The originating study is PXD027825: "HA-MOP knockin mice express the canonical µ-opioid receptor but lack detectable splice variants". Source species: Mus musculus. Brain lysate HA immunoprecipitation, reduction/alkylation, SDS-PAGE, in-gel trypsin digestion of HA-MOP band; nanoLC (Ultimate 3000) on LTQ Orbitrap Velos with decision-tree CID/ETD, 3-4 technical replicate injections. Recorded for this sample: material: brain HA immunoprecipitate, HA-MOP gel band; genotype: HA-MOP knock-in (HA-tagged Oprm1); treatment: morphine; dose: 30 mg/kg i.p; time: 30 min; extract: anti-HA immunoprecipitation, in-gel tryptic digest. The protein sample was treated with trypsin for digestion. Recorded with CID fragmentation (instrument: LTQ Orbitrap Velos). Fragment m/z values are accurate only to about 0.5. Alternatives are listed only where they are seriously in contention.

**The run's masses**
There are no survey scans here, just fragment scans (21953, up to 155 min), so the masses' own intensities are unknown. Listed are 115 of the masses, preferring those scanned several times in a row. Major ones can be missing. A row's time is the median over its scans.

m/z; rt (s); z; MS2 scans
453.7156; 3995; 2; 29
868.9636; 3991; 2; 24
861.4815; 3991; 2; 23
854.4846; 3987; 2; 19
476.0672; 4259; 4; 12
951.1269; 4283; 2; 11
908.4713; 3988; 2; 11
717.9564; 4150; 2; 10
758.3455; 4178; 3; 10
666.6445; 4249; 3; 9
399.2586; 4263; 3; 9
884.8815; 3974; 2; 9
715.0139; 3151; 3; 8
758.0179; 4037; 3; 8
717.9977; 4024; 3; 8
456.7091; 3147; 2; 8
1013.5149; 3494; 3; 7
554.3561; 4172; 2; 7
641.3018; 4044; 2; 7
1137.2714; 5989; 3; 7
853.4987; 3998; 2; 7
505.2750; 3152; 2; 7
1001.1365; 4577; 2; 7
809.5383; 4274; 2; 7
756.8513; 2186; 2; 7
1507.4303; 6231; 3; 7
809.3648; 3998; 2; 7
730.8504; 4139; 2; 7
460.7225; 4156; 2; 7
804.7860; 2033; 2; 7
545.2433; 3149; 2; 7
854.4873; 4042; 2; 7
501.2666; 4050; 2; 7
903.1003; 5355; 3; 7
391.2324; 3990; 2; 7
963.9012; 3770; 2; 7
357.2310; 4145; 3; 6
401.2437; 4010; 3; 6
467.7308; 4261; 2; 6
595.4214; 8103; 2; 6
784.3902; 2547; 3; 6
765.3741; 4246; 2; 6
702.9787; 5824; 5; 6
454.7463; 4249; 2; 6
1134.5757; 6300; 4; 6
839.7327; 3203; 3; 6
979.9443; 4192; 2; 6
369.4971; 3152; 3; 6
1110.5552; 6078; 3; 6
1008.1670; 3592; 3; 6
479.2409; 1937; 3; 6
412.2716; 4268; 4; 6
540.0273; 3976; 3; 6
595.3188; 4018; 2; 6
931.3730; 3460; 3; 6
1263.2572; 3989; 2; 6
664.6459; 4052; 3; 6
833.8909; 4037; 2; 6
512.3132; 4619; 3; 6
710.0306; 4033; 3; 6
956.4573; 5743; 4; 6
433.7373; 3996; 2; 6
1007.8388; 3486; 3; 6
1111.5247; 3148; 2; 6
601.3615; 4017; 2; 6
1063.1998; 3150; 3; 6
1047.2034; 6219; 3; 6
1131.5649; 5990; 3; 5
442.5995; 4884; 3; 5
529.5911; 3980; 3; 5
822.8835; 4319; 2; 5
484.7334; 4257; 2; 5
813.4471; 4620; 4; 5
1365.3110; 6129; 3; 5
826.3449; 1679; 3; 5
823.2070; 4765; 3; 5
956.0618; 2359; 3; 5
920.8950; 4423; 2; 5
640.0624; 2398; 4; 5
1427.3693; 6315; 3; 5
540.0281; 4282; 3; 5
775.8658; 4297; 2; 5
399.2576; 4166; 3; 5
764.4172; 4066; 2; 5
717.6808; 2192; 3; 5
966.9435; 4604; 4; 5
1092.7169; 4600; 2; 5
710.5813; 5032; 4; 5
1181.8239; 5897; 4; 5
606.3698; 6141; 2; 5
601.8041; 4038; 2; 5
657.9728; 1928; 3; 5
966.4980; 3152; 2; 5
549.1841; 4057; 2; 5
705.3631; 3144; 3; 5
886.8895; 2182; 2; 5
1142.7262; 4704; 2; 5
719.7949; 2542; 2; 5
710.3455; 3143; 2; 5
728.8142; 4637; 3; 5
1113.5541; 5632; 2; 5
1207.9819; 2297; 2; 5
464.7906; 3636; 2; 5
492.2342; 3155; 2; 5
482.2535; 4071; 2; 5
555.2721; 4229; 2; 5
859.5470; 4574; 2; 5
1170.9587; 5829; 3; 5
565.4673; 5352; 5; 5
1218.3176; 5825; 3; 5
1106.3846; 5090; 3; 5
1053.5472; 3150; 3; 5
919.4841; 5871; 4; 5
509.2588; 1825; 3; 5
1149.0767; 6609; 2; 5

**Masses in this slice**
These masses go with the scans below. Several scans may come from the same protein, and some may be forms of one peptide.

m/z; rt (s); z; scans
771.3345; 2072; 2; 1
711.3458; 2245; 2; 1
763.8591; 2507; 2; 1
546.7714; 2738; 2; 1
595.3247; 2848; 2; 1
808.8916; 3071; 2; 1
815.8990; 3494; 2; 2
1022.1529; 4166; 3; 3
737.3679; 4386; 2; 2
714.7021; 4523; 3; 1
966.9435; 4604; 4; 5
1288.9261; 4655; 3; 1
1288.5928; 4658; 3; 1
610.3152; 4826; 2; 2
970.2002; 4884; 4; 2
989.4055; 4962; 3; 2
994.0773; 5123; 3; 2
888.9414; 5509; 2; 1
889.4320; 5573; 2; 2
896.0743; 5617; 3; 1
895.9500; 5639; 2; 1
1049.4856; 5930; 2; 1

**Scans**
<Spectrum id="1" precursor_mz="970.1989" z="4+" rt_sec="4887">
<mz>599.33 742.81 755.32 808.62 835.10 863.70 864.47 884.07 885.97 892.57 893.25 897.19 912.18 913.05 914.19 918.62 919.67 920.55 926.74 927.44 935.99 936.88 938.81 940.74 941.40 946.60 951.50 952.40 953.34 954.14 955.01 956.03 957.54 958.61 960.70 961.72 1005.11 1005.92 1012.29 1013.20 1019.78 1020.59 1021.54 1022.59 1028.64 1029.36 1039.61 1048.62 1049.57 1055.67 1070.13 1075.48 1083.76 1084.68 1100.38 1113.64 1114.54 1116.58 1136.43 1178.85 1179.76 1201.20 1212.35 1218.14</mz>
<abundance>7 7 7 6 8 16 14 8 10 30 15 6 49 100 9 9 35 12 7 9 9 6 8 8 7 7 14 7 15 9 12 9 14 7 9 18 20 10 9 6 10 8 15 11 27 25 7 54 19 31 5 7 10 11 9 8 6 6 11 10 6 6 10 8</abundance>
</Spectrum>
Candidates: none found

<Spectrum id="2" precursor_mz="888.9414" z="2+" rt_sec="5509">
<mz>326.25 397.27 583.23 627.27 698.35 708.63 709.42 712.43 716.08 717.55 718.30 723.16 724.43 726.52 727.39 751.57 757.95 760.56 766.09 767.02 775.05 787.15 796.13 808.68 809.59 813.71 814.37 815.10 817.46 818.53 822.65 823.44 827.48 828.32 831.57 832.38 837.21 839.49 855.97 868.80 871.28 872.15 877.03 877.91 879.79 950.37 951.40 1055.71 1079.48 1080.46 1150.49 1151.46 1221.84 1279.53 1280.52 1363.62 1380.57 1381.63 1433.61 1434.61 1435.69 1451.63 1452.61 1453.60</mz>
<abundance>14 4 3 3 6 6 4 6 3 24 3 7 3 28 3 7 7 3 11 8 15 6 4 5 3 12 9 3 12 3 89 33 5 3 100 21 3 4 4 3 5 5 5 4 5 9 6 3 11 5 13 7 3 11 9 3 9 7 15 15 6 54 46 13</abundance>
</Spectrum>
Candidates: {"TNHQLENLEAETAPLP": "99%"}
Source protein: Mu-type opioid receptor (Oprm1, P42866)
Assigned peaks: y3 326.25; y4 397.27; y6 627.27; y7 698.35; b6 723.16; b13^2 726.52; b14^2 775.05; y8 827.48; y8 M+1 828.32; b15^2 831.57; b7 837.21; b8 950.37; b8 M+1 951.40; b9 1079.48; b9 M+1 1080.46; b10 1150.49; b10 M+1 1151.46; b11 1279.53; b11 M+1 1280.52; b12-17 1363.62; b12 1380.57; b12 M+1 1381.63; b13-18 1433.61; b13 1451.63; b13 M+1 1452.61

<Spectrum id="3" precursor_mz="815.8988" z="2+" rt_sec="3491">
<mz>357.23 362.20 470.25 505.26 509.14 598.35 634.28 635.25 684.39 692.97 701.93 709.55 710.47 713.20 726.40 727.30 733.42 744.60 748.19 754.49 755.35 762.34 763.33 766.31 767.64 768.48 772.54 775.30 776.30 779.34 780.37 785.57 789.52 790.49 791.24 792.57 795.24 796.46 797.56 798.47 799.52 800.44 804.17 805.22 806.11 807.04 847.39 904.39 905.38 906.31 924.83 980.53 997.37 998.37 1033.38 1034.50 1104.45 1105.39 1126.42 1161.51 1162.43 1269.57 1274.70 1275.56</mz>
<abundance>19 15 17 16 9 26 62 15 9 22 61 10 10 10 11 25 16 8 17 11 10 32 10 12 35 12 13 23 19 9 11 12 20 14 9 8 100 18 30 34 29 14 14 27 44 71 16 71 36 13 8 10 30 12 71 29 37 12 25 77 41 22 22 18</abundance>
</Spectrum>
Candidates: {"VEQLGAEGNVEE[Methyl]SQK": "90%"}
Source protein: Putative RNA-binding protein Luc7-like 2 (Luc7l2, Q7TNC4)
Assigned peaks: b3 357.23; y3 362.20; b4 470.25; y4 505.26; b5-18 509.14; b6 598.35; y5 634.28; y5 M+1 635.25; y13^2 701.93; b7 727.30; y6 733.42; b8-18 or y14^2 766.31; p-18^2 807.04; y7 847.39; y8 904.39; y8 M+1 905.38; b10 997.37; b10 M+1 998.37; y9 1033.38; y9 M+1 1034.50; y10 1104.45; y10 M+1 1105.39; b11 1126.42; y11 1161.51; y11 M+1 1162.43; b12 1269.57; y12 1274.70; y12 M+1 1275.56

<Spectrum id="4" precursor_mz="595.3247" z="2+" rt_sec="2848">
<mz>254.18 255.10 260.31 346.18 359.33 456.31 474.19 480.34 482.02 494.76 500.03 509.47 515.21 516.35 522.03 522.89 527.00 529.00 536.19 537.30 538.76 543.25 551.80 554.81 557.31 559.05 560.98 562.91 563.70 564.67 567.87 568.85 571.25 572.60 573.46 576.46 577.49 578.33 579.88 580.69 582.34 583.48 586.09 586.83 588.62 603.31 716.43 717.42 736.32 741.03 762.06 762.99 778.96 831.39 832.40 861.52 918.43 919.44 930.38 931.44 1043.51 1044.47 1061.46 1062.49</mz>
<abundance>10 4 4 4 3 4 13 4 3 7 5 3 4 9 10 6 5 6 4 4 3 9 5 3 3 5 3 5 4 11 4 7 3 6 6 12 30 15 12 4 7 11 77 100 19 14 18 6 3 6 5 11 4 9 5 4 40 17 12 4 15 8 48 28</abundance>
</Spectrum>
Candidates: {"KE[Methyl]SDLSGAQIK": "90%"}
Source protein: Lamin-B1 (Lmnb1, P14733)
Assigned peaks: b2-18 254.18; b4 474.19; y5 516.35; p-18^2 586.09; y6 603.31; y7 716.43; y7 M+1 717.42; y8 831.39; y8 M+1 832.40; y9 918.43; y9 M+1 919.44; b9 930.38; b9 M+1 931.44; b10 1043.51; y10 1061.46; y10 M+1 1062.49

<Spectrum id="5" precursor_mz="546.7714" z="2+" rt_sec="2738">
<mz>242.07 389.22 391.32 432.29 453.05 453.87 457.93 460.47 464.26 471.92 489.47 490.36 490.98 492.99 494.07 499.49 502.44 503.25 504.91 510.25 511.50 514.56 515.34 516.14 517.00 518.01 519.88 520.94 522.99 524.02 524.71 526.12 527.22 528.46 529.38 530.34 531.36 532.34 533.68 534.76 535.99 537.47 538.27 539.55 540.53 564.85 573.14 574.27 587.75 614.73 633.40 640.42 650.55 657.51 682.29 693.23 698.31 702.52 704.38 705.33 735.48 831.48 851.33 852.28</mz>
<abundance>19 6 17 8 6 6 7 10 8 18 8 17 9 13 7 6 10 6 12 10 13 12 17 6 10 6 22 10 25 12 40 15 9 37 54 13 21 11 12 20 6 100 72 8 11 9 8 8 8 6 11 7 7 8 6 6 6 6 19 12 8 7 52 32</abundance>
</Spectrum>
Candidates: {"LQM[Oxidation]ALEESR": "99%"}
Source protein: Epsin-2 (Epn2, Q8CHU3)
Assigned peaks: b2 242.07; b3 389.22; y3 391.32; y8^2 490.36; p-18^2 537.47; b5 573.14; y5 633.40; y6 704.38; b7 831.48; y7 851.33; y7 M+1 852.28

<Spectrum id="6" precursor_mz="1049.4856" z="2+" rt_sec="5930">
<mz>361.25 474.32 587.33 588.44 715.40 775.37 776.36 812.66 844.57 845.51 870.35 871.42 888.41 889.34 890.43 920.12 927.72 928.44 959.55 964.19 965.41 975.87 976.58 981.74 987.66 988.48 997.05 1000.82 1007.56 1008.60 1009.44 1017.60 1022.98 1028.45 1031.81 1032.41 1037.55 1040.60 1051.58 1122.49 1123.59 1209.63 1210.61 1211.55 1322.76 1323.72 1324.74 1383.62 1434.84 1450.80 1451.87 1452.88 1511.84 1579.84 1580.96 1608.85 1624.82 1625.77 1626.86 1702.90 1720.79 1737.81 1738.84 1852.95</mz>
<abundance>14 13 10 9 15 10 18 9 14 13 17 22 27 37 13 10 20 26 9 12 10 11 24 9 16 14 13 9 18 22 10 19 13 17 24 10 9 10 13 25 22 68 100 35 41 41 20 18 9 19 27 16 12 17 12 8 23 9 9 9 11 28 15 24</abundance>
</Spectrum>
Candidates: {"DQM[Oxidation]QQQ[Deamidated]LSDYEQLLDVK": "40%", "DQM[Oxidation]QQ[Deamidated]QLSDYEQLLDVK": "25%", "DQM[Oxidation]Q[Deamidated]QQLSDYEQLLDVK": "5%", "other": "30%"}
Localization is not certain.
Source protein: Lamin-B1 (Lmnb1, P14733), if the peptide is right
Assigned peaks, assuming the first: y3 361.25; y4 474.32; y5 587.33; y6 715.40; b6 776.36; y7 844.57; b7-18 871.42; b7 889.34; b7 M+1 890.43; b8-17 959.55; b8 976.58; y8 1007.56; p-18^2 1040.60; y9 1122.49; y9 M+1 1123.59; y10 1209.63; y11 1322.76; y11 M+1 1323.72; b11 1383.62; y12-17 1434.84; y12 1451.87; y12 M+1 1452.88; b12 1511.84; y13 1579.84; y13 M+1 1580.96; b13 1624.82; b13 M+1 1625.77; b14-17 1720.79; b14 1737.81; b14 M+1 1738.84; b15 1852.95

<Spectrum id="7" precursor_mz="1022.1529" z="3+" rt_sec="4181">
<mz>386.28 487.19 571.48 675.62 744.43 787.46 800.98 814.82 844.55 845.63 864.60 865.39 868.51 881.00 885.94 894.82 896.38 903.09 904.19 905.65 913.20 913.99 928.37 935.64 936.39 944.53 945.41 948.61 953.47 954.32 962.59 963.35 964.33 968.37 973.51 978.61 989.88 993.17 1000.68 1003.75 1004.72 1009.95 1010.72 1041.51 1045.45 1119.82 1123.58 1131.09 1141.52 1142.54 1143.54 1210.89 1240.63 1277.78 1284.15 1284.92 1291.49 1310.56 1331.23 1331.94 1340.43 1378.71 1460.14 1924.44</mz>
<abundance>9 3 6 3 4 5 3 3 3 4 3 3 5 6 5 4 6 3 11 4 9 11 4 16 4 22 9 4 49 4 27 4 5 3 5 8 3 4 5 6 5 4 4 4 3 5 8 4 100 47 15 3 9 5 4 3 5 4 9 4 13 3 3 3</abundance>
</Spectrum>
Candidates: {"SATPATDGRAT[Phospho]PATEESTVPATQSSALPAAK": "60%", "SAT[Phospho]PATDGRATPATEESTVPATQSSALPAAK": "15%", "S[Phospho]ATPATDGRATPATEESTVPATQSSALPAAK": "5%", "other": "20%"}
Localization is not certain.
Source protein: CaM kinase-like vesicle-associated protein (Camkv, Q3UHL1)
Assigned peaks, assuming the first: y4 386.28; y10^2 487.19; y12^2 571.48; y8 744.43; b18-18^2 or b18-17^2 904.19; b18^2 or b19-98^2 913.20; b10 928.37; y28^3 935.64; b19-18^2 953.47; b19^2 962.59; y10 973.51; y20^2 978.61; y12-18 1123.58; y12 1141.52; y12 M+1 1142.54; y13 1240.63; b27-18^2 1331.23; b27^2 1340.43; b14 1378.71

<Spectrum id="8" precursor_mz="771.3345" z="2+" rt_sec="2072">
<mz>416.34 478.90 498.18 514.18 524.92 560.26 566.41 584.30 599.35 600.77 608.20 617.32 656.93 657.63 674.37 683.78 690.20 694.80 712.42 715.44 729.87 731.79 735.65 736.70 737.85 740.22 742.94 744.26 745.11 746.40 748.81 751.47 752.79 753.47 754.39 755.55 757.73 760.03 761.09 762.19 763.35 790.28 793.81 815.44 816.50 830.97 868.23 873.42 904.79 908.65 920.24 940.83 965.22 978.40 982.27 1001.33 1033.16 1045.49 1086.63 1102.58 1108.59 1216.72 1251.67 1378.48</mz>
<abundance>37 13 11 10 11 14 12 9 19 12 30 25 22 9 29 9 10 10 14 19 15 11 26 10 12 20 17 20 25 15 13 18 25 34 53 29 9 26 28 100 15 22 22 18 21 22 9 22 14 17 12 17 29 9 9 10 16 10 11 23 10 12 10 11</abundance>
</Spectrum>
Candidates: {"YYGGGGGGGAAGGGSPGDK": "99%"}
Source protein: Brain-enriched guanylate kinase-associated protein (Begain, Q68EF6)
Assigned peaks: y4 416.34; b5 498.18; y6 560.26; a7 584.30; y7-18 or y17-18^2 599.35; y7 617.32; y8 674.37; p-18^2 762.19; y10 816.50; y11 873.42

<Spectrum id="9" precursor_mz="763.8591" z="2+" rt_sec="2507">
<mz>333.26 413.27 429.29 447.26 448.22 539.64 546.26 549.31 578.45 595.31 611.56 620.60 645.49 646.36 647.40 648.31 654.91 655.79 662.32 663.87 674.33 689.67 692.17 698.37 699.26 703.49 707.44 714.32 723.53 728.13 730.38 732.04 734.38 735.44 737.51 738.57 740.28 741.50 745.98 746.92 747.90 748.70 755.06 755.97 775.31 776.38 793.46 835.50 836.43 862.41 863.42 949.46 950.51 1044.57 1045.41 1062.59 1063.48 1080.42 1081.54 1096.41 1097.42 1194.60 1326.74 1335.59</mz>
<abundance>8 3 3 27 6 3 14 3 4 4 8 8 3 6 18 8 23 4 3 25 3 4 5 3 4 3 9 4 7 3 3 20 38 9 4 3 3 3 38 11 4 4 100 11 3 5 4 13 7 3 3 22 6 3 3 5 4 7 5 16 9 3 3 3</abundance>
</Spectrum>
Candidates: {"LSSE[Methyl]M[Oxidation]NTSTVNSAR": "90%"}
Source protein: Lamin-B1 (Lmnb1, P14733)
Assigned peaks: y3 333.26; b4-18 413.27; y4-18 429.29; y4 447.26; y4 M+1 448.22; y5 546.26; y6 647.40; y6 M+1 648.31; y12-18^2 654.91; y12^2 663.87; b6-18 674.33; b6 692.17; y13^2 707.44; y7 734.38; y7 M+1 735.44; p-18^2 755.06; b7-18 775.31; b7-17 776.38; b7 793.46; y8 835.50; y8 M+1 836.43; b8-18 862.41; b8-17 863.42; y9 949.46; y9 M+1 950.51; b10 1080.42; b10 M+1 1081.54; y10 1096.41; y10 M+1 1097.42; b11 1194.60; y12 1326.74; b13-17 1335.59

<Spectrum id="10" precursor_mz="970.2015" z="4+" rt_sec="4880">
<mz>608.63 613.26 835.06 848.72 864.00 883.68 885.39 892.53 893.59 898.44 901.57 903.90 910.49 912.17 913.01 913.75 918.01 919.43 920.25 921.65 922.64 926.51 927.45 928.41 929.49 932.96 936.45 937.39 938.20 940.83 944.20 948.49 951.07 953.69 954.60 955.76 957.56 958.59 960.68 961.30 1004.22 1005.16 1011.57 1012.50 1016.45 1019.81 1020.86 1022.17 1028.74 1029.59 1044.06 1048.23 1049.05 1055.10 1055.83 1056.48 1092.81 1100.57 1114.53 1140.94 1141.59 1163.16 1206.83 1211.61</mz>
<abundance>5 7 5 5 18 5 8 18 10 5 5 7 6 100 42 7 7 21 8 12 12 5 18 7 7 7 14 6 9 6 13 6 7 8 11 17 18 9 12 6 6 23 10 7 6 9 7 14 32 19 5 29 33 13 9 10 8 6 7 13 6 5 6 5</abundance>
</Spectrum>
Candidates: not identified

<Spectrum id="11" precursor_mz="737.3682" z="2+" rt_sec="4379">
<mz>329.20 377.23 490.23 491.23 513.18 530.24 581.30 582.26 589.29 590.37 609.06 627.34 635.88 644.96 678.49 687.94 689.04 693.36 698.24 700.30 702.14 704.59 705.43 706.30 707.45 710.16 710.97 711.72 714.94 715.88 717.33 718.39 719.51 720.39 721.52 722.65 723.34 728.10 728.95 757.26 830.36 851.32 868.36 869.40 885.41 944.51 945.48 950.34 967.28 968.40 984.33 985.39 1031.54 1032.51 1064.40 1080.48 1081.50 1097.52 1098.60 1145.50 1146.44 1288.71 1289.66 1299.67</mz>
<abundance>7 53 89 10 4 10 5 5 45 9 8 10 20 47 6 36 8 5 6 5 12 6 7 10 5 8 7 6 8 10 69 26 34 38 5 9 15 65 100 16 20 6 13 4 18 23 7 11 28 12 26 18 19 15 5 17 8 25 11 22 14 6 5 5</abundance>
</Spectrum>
Candidates: {"ANE[Methyl]NSNIQVLSDR": "90%"}
Source protein: Pre-mRNA 3'-end-processing factor FIP1 (Fip1l1, Q9D824)
Assigned peaks: b3 329.20; y3 377.23; y4 490.23; y4 M+1 491.23; b5-17 513.18; b5 530.24; y5 589.29; y5 M+1 590.37; y11-18^2 635.88; y11^2 644.96; y6-17 700.30; y6 717.33; y6 M+1 718.39; p-18^2 728.10; b7 757.26; y7 830.36; b8-17 868.36; b8-17 M+1 869.40; b8 885.41; y8 944.51; y8 M+1 945.48; b9 984.33; b9 M+1 985.39; y9 1031.54; y9 M+1 1032.51; b10-17 1080.48; b10-17 M+1 1081.50; b10 1097.52; b10 M+1 1098.60; y10 1145.50; y10 M+1 1146.44; y11 1288.71; y11 M+1 1289.66; b12 1299.67

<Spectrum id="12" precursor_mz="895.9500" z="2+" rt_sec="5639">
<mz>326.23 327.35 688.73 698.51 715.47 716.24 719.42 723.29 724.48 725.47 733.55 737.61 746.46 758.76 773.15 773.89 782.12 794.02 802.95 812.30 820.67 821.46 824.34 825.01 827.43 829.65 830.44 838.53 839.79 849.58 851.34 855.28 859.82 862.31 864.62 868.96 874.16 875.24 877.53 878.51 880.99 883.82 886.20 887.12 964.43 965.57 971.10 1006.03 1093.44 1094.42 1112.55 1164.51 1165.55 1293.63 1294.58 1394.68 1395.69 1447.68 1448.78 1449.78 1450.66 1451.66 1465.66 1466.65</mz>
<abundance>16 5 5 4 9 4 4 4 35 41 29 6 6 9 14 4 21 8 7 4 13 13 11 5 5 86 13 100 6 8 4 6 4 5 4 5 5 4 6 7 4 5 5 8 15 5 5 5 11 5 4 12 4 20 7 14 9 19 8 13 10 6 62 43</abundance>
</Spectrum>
Against scan 2, this peptide measures about 14.02 Da heavier. The peaks in common include scan 2's y3, y7 and y8. Shifted by that mass: scan 2's b7 to 851.34, b8 to 964.43, b9 to 1093.44, b10 to 1164.51, b11 to 1293.63.
Candidates: {"TNHQLE[Methyl]NLEAETAPLP": "65%", "other": "35%"}
Source protein: Mu-type opioid receptor (Oprm1, P42866), if the peptide is right
Assigned peaks: y3 326.23; y7 698.51; b6-18 719.42; b13-18^2 724.48; b13^2 733.55; b14^2 782.12; y8 827.43; b15^2 838.53; b7 851.34; p-18^2 887.12; b8 964.43; b8 M+1 965.57; b9 1093.44; b9 M+1 1094.42; b10 1164.51; b10 M+1 1165.55; b11 1293.63; b11 M+1 1294.58; b12 1394.68; b12 M+1 1395.69; b13-18 1447.68; b13 1465.66; b13 M+1 1466.65

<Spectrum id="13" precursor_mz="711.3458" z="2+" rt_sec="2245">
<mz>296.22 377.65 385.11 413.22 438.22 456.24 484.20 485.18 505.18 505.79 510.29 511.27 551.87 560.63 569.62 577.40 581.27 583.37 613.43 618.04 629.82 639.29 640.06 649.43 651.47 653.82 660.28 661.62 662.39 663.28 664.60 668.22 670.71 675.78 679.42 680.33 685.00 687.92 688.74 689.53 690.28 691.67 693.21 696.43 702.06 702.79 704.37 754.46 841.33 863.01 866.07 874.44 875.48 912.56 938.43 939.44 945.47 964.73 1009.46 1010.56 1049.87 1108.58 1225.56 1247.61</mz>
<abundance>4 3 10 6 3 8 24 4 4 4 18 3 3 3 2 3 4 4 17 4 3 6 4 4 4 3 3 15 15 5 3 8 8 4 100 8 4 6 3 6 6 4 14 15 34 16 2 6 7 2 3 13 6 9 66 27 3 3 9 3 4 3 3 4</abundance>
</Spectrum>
Candidates: {"VPSEAPSPM[Oxidation]PTHR": "99%"}
Source protein: Sodium-dependent neutral amino acid transporter SLC6A17 (Slc6a17, Q8BJI1)
Assigned peaks: y6^2 377.65; a4 385.11; a5 456.24; b5 484.20; b5 M+1 485.18; y4 510.29; y4 M+1 511.27; b6 581.27; y11^2 613.43; y5-18 639.29; b7 668.22; p-18^2 702.06; y6 754.46; y7 841.33; b9 912.56; y8 938.43; y8 M+1 939.44; y9 or b10 1009.46; y11 1225.56; b12 1247.61

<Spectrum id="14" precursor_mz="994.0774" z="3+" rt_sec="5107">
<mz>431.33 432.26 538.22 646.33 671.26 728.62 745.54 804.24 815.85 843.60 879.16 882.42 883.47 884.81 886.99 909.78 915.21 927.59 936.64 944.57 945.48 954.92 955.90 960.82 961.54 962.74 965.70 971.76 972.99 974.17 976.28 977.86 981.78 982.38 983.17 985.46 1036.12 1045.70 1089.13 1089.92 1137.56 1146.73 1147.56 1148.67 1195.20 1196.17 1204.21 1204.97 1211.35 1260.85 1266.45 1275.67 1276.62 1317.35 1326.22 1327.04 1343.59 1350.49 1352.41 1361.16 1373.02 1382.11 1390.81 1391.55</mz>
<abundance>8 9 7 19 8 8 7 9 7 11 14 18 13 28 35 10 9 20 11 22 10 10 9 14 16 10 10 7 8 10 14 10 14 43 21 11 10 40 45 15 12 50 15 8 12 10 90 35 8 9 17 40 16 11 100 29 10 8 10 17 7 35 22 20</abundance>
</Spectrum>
Candidates: {"VTETE[Methyl]DDSDSDSDDDEDDVHVTIGDIK": "80%", "other": "20%"}
Source protein: Pre-mRNA 3'-end-processing factor FIP1 (Fip1l1, Q9D824), if the peptide is right
Assigned peaks: b4 431.33; y4 432.26; y6 646.33; b6-18 or y12^2 671.26; y7 745.54; b7 804.24; y15^2 843.60; y8 882.42; y16^2 886.99; y25^3 927.59; y17^2 944.57; y9 981.78; y19^2 1045.70; y20^2 1089.13; y21^2 1146.73; y22^2 1204.21; y23^2 1275.67; y24^2 1326.22; b25^2 1361.16; y25^2 1390.81

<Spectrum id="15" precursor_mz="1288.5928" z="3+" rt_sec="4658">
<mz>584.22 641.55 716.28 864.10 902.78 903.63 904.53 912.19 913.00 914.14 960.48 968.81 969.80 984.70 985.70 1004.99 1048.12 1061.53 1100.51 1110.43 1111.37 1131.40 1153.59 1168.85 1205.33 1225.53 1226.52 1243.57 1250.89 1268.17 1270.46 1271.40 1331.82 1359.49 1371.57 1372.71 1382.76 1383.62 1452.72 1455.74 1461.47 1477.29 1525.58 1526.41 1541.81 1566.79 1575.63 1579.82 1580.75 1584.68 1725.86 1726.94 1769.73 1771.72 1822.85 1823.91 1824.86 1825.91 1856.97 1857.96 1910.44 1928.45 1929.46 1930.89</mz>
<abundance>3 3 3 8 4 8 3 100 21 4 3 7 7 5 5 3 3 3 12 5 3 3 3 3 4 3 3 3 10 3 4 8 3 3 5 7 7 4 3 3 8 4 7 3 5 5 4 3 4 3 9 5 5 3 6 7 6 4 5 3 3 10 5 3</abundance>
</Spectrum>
Candidates: {"DLDENEVERPEEENASANPPSGIEEEAAENGVAKPK": "90%"}
Source protein: Pre-mRNA 3'-end-processing factor FIP1 (Fip1l1, Q9D824)
Assigned peaks: b6 716.28; y18-17^2 903.63; y18^2 912.19; y10 984.70; y21^2 1048.12; b9 1100.51; y27^2 1382.76; b12 1455.74; y15 1541.81; b13 1584.68; y17 1725.86; y17 M+1 1726.94; b15 1769.73; y18 1822.85; y18 M+1 1823.91

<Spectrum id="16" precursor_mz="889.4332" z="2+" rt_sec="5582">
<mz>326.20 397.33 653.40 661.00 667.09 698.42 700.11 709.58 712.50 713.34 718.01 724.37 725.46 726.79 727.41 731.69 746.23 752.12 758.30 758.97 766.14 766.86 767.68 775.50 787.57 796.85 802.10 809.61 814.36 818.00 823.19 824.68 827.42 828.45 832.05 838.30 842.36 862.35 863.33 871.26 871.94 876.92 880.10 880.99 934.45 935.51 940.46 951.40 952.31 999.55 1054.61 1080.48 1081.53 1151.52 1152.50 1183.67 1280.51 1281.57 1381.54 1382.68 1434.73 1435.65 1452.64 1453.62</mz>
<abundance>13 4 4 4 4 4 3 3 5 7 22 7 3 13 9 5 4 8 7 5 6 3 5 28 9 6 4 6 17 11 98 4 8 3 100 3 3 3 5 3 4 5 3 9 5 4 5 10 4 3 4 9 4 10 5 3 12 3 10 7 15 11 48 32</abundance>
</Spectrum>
Compared with scan 2, the neutral mass is about 0.98 Da heavier. Recurring here: scan 2's b13^2, b14^2, b15^2, y3, y4, y7 and y8.
Candidates: {"TN[Deamidated]HQLENLEAETAPLP": "60%", "TNHQ[Deamidated]LENLEAETAPLP": "35%"}
Localization is not certain.
Source protein: Mu-type opioid receptor (Oprm1, P42866)
Assigned peaks, assuming the first: y3 326.20; y4 397.33; y7 698.42; b13-18^2 718.01; b6 724.37; b6 M+1 725.46; b13^2 726.79; b14^2 775.50; y8 827.42; y8 M+1 828.45; b15^2 832.05; b7 838.30; b8-17 934.45; b8-17 M+1 935.51; y9 940.46; b8 951.40; b8 M+1 952.31; y10 1054.61; b9 1080.48; b9 M+1 1081.53; b10 1151.52; b10 M+1 1152.50; y11 1183.67; b11 1280.51; b11 M+1 1281.57; b12 1381.54; b12 M+1 1382.68; b13-18 1434.73; b13 1452.64; b13 M+1 1453.62

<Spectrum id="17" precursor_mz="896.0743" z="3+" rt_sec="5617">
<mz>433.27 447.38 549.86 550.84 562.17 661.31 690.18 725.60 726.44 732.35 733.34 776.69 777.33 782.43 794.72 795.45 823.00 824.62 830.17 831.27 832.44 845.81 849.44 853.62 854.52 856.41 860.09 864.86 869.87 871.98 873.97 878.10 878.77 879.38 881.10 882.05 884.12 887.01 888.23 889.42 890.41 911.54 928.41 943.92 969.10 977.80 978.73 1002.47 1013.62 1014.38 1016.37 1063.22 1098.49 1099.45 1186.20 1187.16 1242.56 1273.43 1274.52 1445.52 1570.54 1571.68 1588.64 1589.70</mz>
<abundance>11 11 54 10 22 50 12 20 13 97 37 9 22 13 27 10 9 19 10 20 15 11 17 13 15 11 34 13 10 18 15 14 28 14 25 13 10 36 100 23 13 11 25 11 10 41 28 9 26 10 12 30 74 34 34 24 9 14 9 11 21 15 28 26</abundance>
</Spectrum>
Candidates: {"TTIPEEEEEEEEE[Methyl]PIGVAVEEER": "55%", "TTIPEEEEEEE[Methyl]EEPIGVAVEEER": "10%", "TTIPEEEEEEEE[Methyl]EPIGVAVEEER": "10%", "TTIPEEEEE[Methyl]EEEEPIGVAVEEER": "5%", "other": "20%"}
Localization is not certain.
Source protein: Lamin-B1 (Lmnb1, P14733)
Assigned peaks, assuming the first: y3 433.27; y10^2 549.86; y4 562.17; y5 661.31; y6 732.35; y6 M+1 733.34; b13^2 794.72; y7 831.27; y15^2 879.38; y8 888.23; y8 M+1 889.42; b16^2 928.41; y16^2 943.92; b17-18^2 969.10; b17^2 977.80; b18^2 1013.62; b19^2 1063.22; y10 1098.49; y10 M+1 1099.45; y20^2 1186.20; y21^2 1242.56; b12 1445.52; b13-18 1570.54; b13-18 M+1 1571.68; b13 1588.64; b13 M+1 1589.70

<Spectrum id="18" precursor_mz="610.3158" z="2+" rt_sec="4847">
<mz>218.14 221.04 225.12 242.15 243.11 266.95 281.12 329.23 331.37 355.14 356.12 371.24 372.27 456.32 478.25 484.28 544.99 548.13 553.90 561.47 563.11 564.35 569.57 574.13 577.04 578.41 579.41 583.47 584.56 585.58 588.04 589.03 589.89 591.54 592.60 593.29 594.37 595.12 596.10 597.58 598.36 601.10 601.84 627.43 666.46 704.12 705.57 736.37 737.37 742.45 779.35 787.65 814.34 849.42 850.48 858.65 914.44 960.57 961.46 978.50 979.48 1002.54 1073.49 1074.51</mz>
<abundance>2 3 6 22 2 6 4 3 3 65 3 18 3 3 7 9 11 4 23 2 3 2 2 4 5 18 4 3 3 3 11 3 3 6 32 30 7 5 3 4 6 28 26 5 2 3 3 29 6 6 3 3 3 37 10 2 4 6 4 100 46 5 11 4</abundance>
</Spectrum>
Candidates: {"IQELE[Methyl]DM[Oxidation]LAK": "90%"}
Source protein: Lamin-B1 (Lmnb1, P14733)
Assigned peaks: y2 218.14; b2-17 225.12; b2 242.15; y3 331.37; b3 371.24; b3 M+1 372.27; a4 456.32; y4 478.25; b4 484.28; y9-18^2 544.99; y9^2 553.90; y5 593.29; y5 M+1 594.37; p-18^2 601.10; b5 627.43; y6 736.37; y6 M+1 737.37; b6 742.45; y7 849.42; y7 M+1 850.48; y8-18 960.57; y8 978.50; y8 M+1 979.48; b8 1002.54; b9 1073.49; b9 M+1 1074.51

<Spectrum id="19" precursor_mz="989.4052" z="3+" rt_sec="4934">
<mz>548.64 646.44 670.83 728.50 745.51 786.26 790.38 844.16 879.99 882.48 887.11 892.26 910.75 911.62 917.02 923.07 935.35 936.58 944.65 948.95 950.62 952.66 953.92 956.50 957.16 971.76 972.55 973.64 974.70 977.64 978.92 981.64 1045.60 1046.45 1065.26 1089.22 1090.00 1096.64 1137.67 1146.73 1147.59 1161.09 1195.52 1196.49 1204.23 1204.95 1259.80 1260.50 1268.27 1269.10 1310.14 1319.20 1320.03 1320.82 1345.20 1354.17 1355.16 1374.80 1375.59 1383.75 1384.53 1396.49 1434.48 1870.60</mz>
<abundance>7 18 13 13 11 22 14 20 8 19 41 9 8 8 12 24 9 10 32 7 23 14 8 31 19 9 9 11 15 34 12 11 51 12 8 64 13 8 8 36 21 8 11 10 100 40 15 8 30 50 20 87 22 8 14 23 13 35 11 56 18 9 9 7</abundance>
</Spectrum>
Candidates: {"VTETEDDSDSDSDDDEDDVHVTIGDIK": "99%"}
Source protein: Pre-mRNA 3'-end-processing factor FIP1 (Fip1l1, Q9D824)
Assigned peaks: y10^2 548.64; y6 646.44; y12^2 670.83; y13^2 or y7-17 728.50; y7 745.51; y14^2 786.26; b7 790.38; y24^3 879.99; y8 882.48; y16^2 887.11; y25^3 923.07; y17^2 944.65; y26^3 956.50; y18-18^2 978.92; y9 981.64; y19^2 1045.60; y20^2 1089.22; y10 1096.64; y21-18^2 1137.67; y21^2 1146.73; b21^2 1161.09; y22^2 1204.23; b23^2 1268.27; y24-18^2 1310.14; y24^2 1319.20; b25-18^2 1345.20; b25^2 1354.17; y25^2 1383.75; b13 1396.49; y26^2 1434.48; b17 1870.60

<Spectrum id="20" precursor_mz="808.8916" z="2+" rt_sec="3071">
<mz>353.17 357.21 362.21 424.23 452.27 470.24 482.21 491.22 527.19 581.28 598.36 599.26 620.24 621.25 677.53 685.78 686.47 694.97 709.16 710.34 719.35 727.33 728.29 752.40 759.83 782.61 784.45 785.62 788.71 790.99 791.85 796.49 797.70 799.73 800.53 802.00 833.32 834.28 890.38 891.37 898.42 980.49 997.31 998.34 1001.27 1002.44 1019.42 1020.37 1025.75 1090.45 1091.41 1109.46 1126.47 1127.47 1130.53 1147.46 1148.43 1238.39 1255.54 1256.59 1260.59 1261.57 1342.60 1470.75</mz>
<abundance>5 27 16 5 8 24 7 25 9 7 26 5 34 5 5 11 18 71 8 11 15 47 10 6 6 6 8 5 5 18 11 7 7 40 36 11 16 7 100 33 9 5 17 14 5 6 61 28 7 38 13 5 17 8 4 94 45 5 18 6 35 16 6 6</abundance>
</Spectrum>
Relative to scan 3, the neutral mass is about 14.01 Da lighter. Shared peaks include that scan's b3, b4, b6, b7, b10, b11 and y3. Shifted by that mass: scan 3's b12 to 1255.54, y4 to 491.22, y5 to 620.24, y6 to 719.35, y7 to 833.32.
Candidates: {"VEQLGAEGNVEESQK": "99%"}
Source protein: Putative RNA-binding protein Luc7-like 2 (Luc7l2, Q7TNC4)
Assigned peaks: b3 357.21; y3 362.21; b4-18 452.27; b4 470.24; y4 491.22; b5 527.19; b6-17 581.28; b6 598.36; b6 M+1 599.26; y5 620.24; y5 M+1 621.25; y13-18^2 685.78; y13^2 694.97; b7-17 710.34; y6 719.35; b7 727.33; b7 M+1 728.29; b8 784.45; b8 M+1 785.62; p-18^2 799.73; y7 833.32; y7 M+1 834.28; y8 890.38; y8 M+1 891.37; b9 898.42; b10-17 980.49; b10 997.31; y9-17 1002.44; y9 1019.42; y9 M+1 1020.37; y10 1090.45; y10 M+1 1091.41; b11-17 1109.46; b11 1126.47; b11 M+1 1127.47; y11-17 1130.53; y11 1147.46; y11 M+1 1148.43; b12 1255.54; b12 M+1 1256.59; y12 1260.59; y12 M+1 1261.57; b13 1342.60; b14 1470.75

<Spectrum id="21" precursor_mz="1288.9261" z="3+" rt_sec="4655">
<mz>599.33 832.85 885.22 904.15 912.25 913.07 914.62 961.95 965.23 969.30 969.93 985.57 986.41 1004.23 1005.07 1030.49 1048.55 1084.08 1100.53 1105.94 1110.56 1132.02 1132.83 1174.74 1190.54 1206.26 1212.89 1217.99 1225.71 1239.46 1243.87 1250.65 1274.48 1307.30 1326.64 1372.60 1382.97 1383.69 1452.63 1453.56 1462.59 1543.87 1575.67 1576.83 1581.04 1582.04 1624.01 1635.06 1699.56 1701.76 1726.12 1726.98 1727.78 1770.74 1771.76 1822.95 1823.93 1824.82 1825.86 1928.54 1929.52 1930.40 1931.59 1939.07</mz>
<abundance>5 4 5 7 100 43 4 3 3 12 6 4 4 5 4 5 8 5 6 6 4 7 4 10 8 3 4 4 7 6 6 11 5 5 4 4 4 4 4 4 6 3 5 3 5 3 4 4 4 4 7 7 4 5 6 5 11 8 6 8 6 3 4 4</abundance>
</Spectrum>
Against scan 15, the neutral mass is about 1.00 Da heavier. The peaks in common include scan 15's b9, y18^2 and y21^2.
Candidates: {"DLDENEVERPEEENASANPPSGIEEEAAEN[Deamidated]GVAKPK": "90%"}
Source protein: Pre-mRNA 3'-end-processing factor FIP1 (Fip1l1, Q9D824)
Assigned peaks: y18^2 912.25; y9 914.62; y10 985.57; y21^2 1048.55; y22^2 1084.08; b9 1100.53; y33^3 1174.74; b22^2 1190.54; y12-18 1225.71; y12 1243.87; y35^3 1250.65; b11 1326.64; y13 1372.60; y18 1823.93; y18 M+1 1824.82

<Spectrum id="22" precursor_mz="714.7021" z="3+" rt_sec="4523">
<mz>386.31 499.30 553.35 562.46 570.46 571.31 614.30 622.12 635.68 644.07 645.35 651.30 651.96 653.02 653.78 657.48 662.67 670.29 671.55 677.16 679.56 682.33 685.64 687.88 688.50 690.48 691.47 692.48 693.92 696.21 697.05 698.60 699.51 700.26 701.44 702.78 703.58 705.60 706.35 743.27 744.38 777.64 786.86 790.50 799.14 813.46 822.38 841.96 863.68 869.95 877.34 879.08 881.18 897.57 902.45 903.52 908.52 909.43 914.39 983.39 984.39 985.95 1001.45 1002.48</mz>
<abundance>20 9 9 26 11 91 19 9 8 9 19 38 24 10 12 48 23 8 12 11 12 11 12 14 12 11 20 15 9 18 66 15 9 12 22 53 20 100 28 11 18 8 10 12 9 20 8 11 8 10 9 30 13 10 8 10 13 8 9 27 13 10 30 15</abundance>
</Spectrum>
Candidates: {"ATPATE[Methyl]ESTVPATQSSALPAAK": "35%", "other": "65%"}
Source protein: CaM kinase-like vesicle-associated protein (Camkv, Q3UHL1), if the peptide is right
Assigned peaks: y4 386.31; y5 499.30; y6 570.46; y12^2 571.31; b13^2 635.68; y7 657.48; y14^2 671.55; y8 744.38; b16^2 786.86; b17^2 822.38; b18^2 879.08; b9 902.45; b10 1001.45; b10 M+1 1002.48

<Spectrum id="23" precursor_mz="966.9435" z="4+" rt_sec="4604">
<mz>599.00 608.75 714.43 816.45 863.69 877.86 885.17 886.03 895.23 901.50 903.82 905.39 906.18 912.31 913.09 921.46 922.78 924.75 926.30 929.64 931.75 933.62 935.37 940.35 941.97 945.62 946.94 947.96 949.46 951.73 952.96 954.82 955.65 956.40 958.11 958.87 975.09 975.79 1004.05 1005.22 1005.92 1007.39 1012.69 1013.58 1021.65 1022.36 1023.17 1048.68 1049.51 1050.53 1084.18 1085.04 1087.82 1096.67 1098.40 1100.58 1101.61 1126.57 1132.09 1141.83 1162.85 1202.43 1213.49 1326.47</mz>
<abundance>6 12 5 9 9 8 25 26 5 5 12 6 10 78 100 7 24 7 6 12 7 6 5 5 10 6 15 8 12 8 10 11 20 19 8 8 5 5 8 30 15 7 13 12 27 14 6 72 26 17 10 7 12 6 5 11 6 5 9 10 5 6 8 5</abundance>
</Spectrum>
Same neutral mass as scan 21, at another charge. The peaks in common include that scan's b9, b11, y18^2, y21^2 and y22^2.
Candidates: {"DLDENEVERPEEENASANPPSGIEEEAAEN[Deamidated]GVAKPK": "55%", "other": "45%"}
Source protein: Pre-mRNA 3'-end-processing factor FIP1 (Fip1l1, Q9D824), if the peptide is right
Assigned peaks: y18^3 608.75; y7 714.43; y18^2 912.31; b8-18 926.30; y20^2 1005.22; b18^2 1021.65; y21^2 1048.68; y22^2 1084.18; b9 1100.58; b9 M+1 1101.61; b11 1326.47

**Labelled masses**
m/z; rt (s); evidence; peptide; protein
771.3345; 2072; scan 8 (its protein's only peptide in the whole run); YYGGGGGGGAAGGGSPGDK; Begain (rests on one peptide)
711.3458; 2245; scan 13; VPSEAPSPM[Oxidation]PTHR; Slc6a17
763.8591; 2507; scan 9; LSSE[Methyl]M[Oxidation]NTSTVNSAR; Lmnb1
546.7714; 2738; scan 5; LQM[Oxidation]ALEESR; Epn2
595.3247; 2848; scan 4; KE[Methyl]SDLSGAQIK; Lmnb1
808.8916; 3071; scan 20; VEQLGAEGNVEESQK; Luc7l2
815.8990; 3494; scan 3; VEQLGAEGNVEE[Methyl]SQK; Luc7l2
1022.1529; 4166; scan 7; SATPATDGRAT[Phospho]PATEESTVPATQSSALPAAK (site uncertain); Camkv
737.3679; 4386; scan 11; ANE[Methyl]NSNIQVLSDR; Fip1l1
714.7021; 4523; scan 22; ATPATE[Methyl]ESTVPATQSSALPAAK (only a guess); Camkv, if the peptide is right
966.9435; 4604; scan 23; DLDENEVERPEEENASANPPSGIEEEAAEN[Deamidated]GVAKPK (uncertain); Fip1l1, if the peptide is right
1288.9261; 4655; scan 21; DLDENEVERPEEENASANPPSGIEEEAAEN[Deamidated]GVAKPK; Fip1l1
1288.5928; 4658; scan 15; DLDENEVERPEEENASANPPSGIEEEAAENGVAKPK; Fip1l1
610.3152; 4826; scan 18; IQELE[Methyl]DM[Oxidation]LAK; Lmnb1
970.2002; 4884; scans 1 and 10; unlabelled; -
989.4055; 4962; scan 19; VTETEDDSDSDSDDDEDDVHVTIGDIK; Fip1l1
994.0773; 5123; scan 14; VTETE[Methyl]DDSDSDSDDDEDDVHVTIGDIK (uncertain); Fip1l1, if the peptide is right
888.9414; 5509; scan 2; TNHQLENLEAETAPLP; Oprm1
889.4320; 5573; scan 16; TN[Deamidated]HQLENLEAETAPLP (site uncertain); Oprm1
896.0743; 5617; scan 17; TTIPEEEEEEEEE[Methyl]PIGVAVEEER (site uncertain); Lmnb1
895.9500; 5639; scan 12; TNHQLE[Methyl]NLEAETAPLP (uncertain); Oprm1, if the peptide is right
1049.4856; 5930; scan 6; DQM[Oxidation]QQQ[Deamidated]LSDYEQLLDVK (only a guess); Lmnb1, if the peptide is right

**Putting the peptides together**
- Scans 4, 9, 17 and 18: 4 peptides of Lamin-B1 (Lmnb1, P14733). These scans cover residues 125-135, 278-291, 322-331 and 549-571 of its 588 residues. Scan 6 may belong here too.
- Scans 11, 15, 19 and 21: 3 peptides of Pre-mRNA 3'-end-processing factor FIP1 (Fip1l1, Q9D824). These scans cover residues 41-103 and 308-320 of its 581 residues. Scans 14 and 23 may belong here too.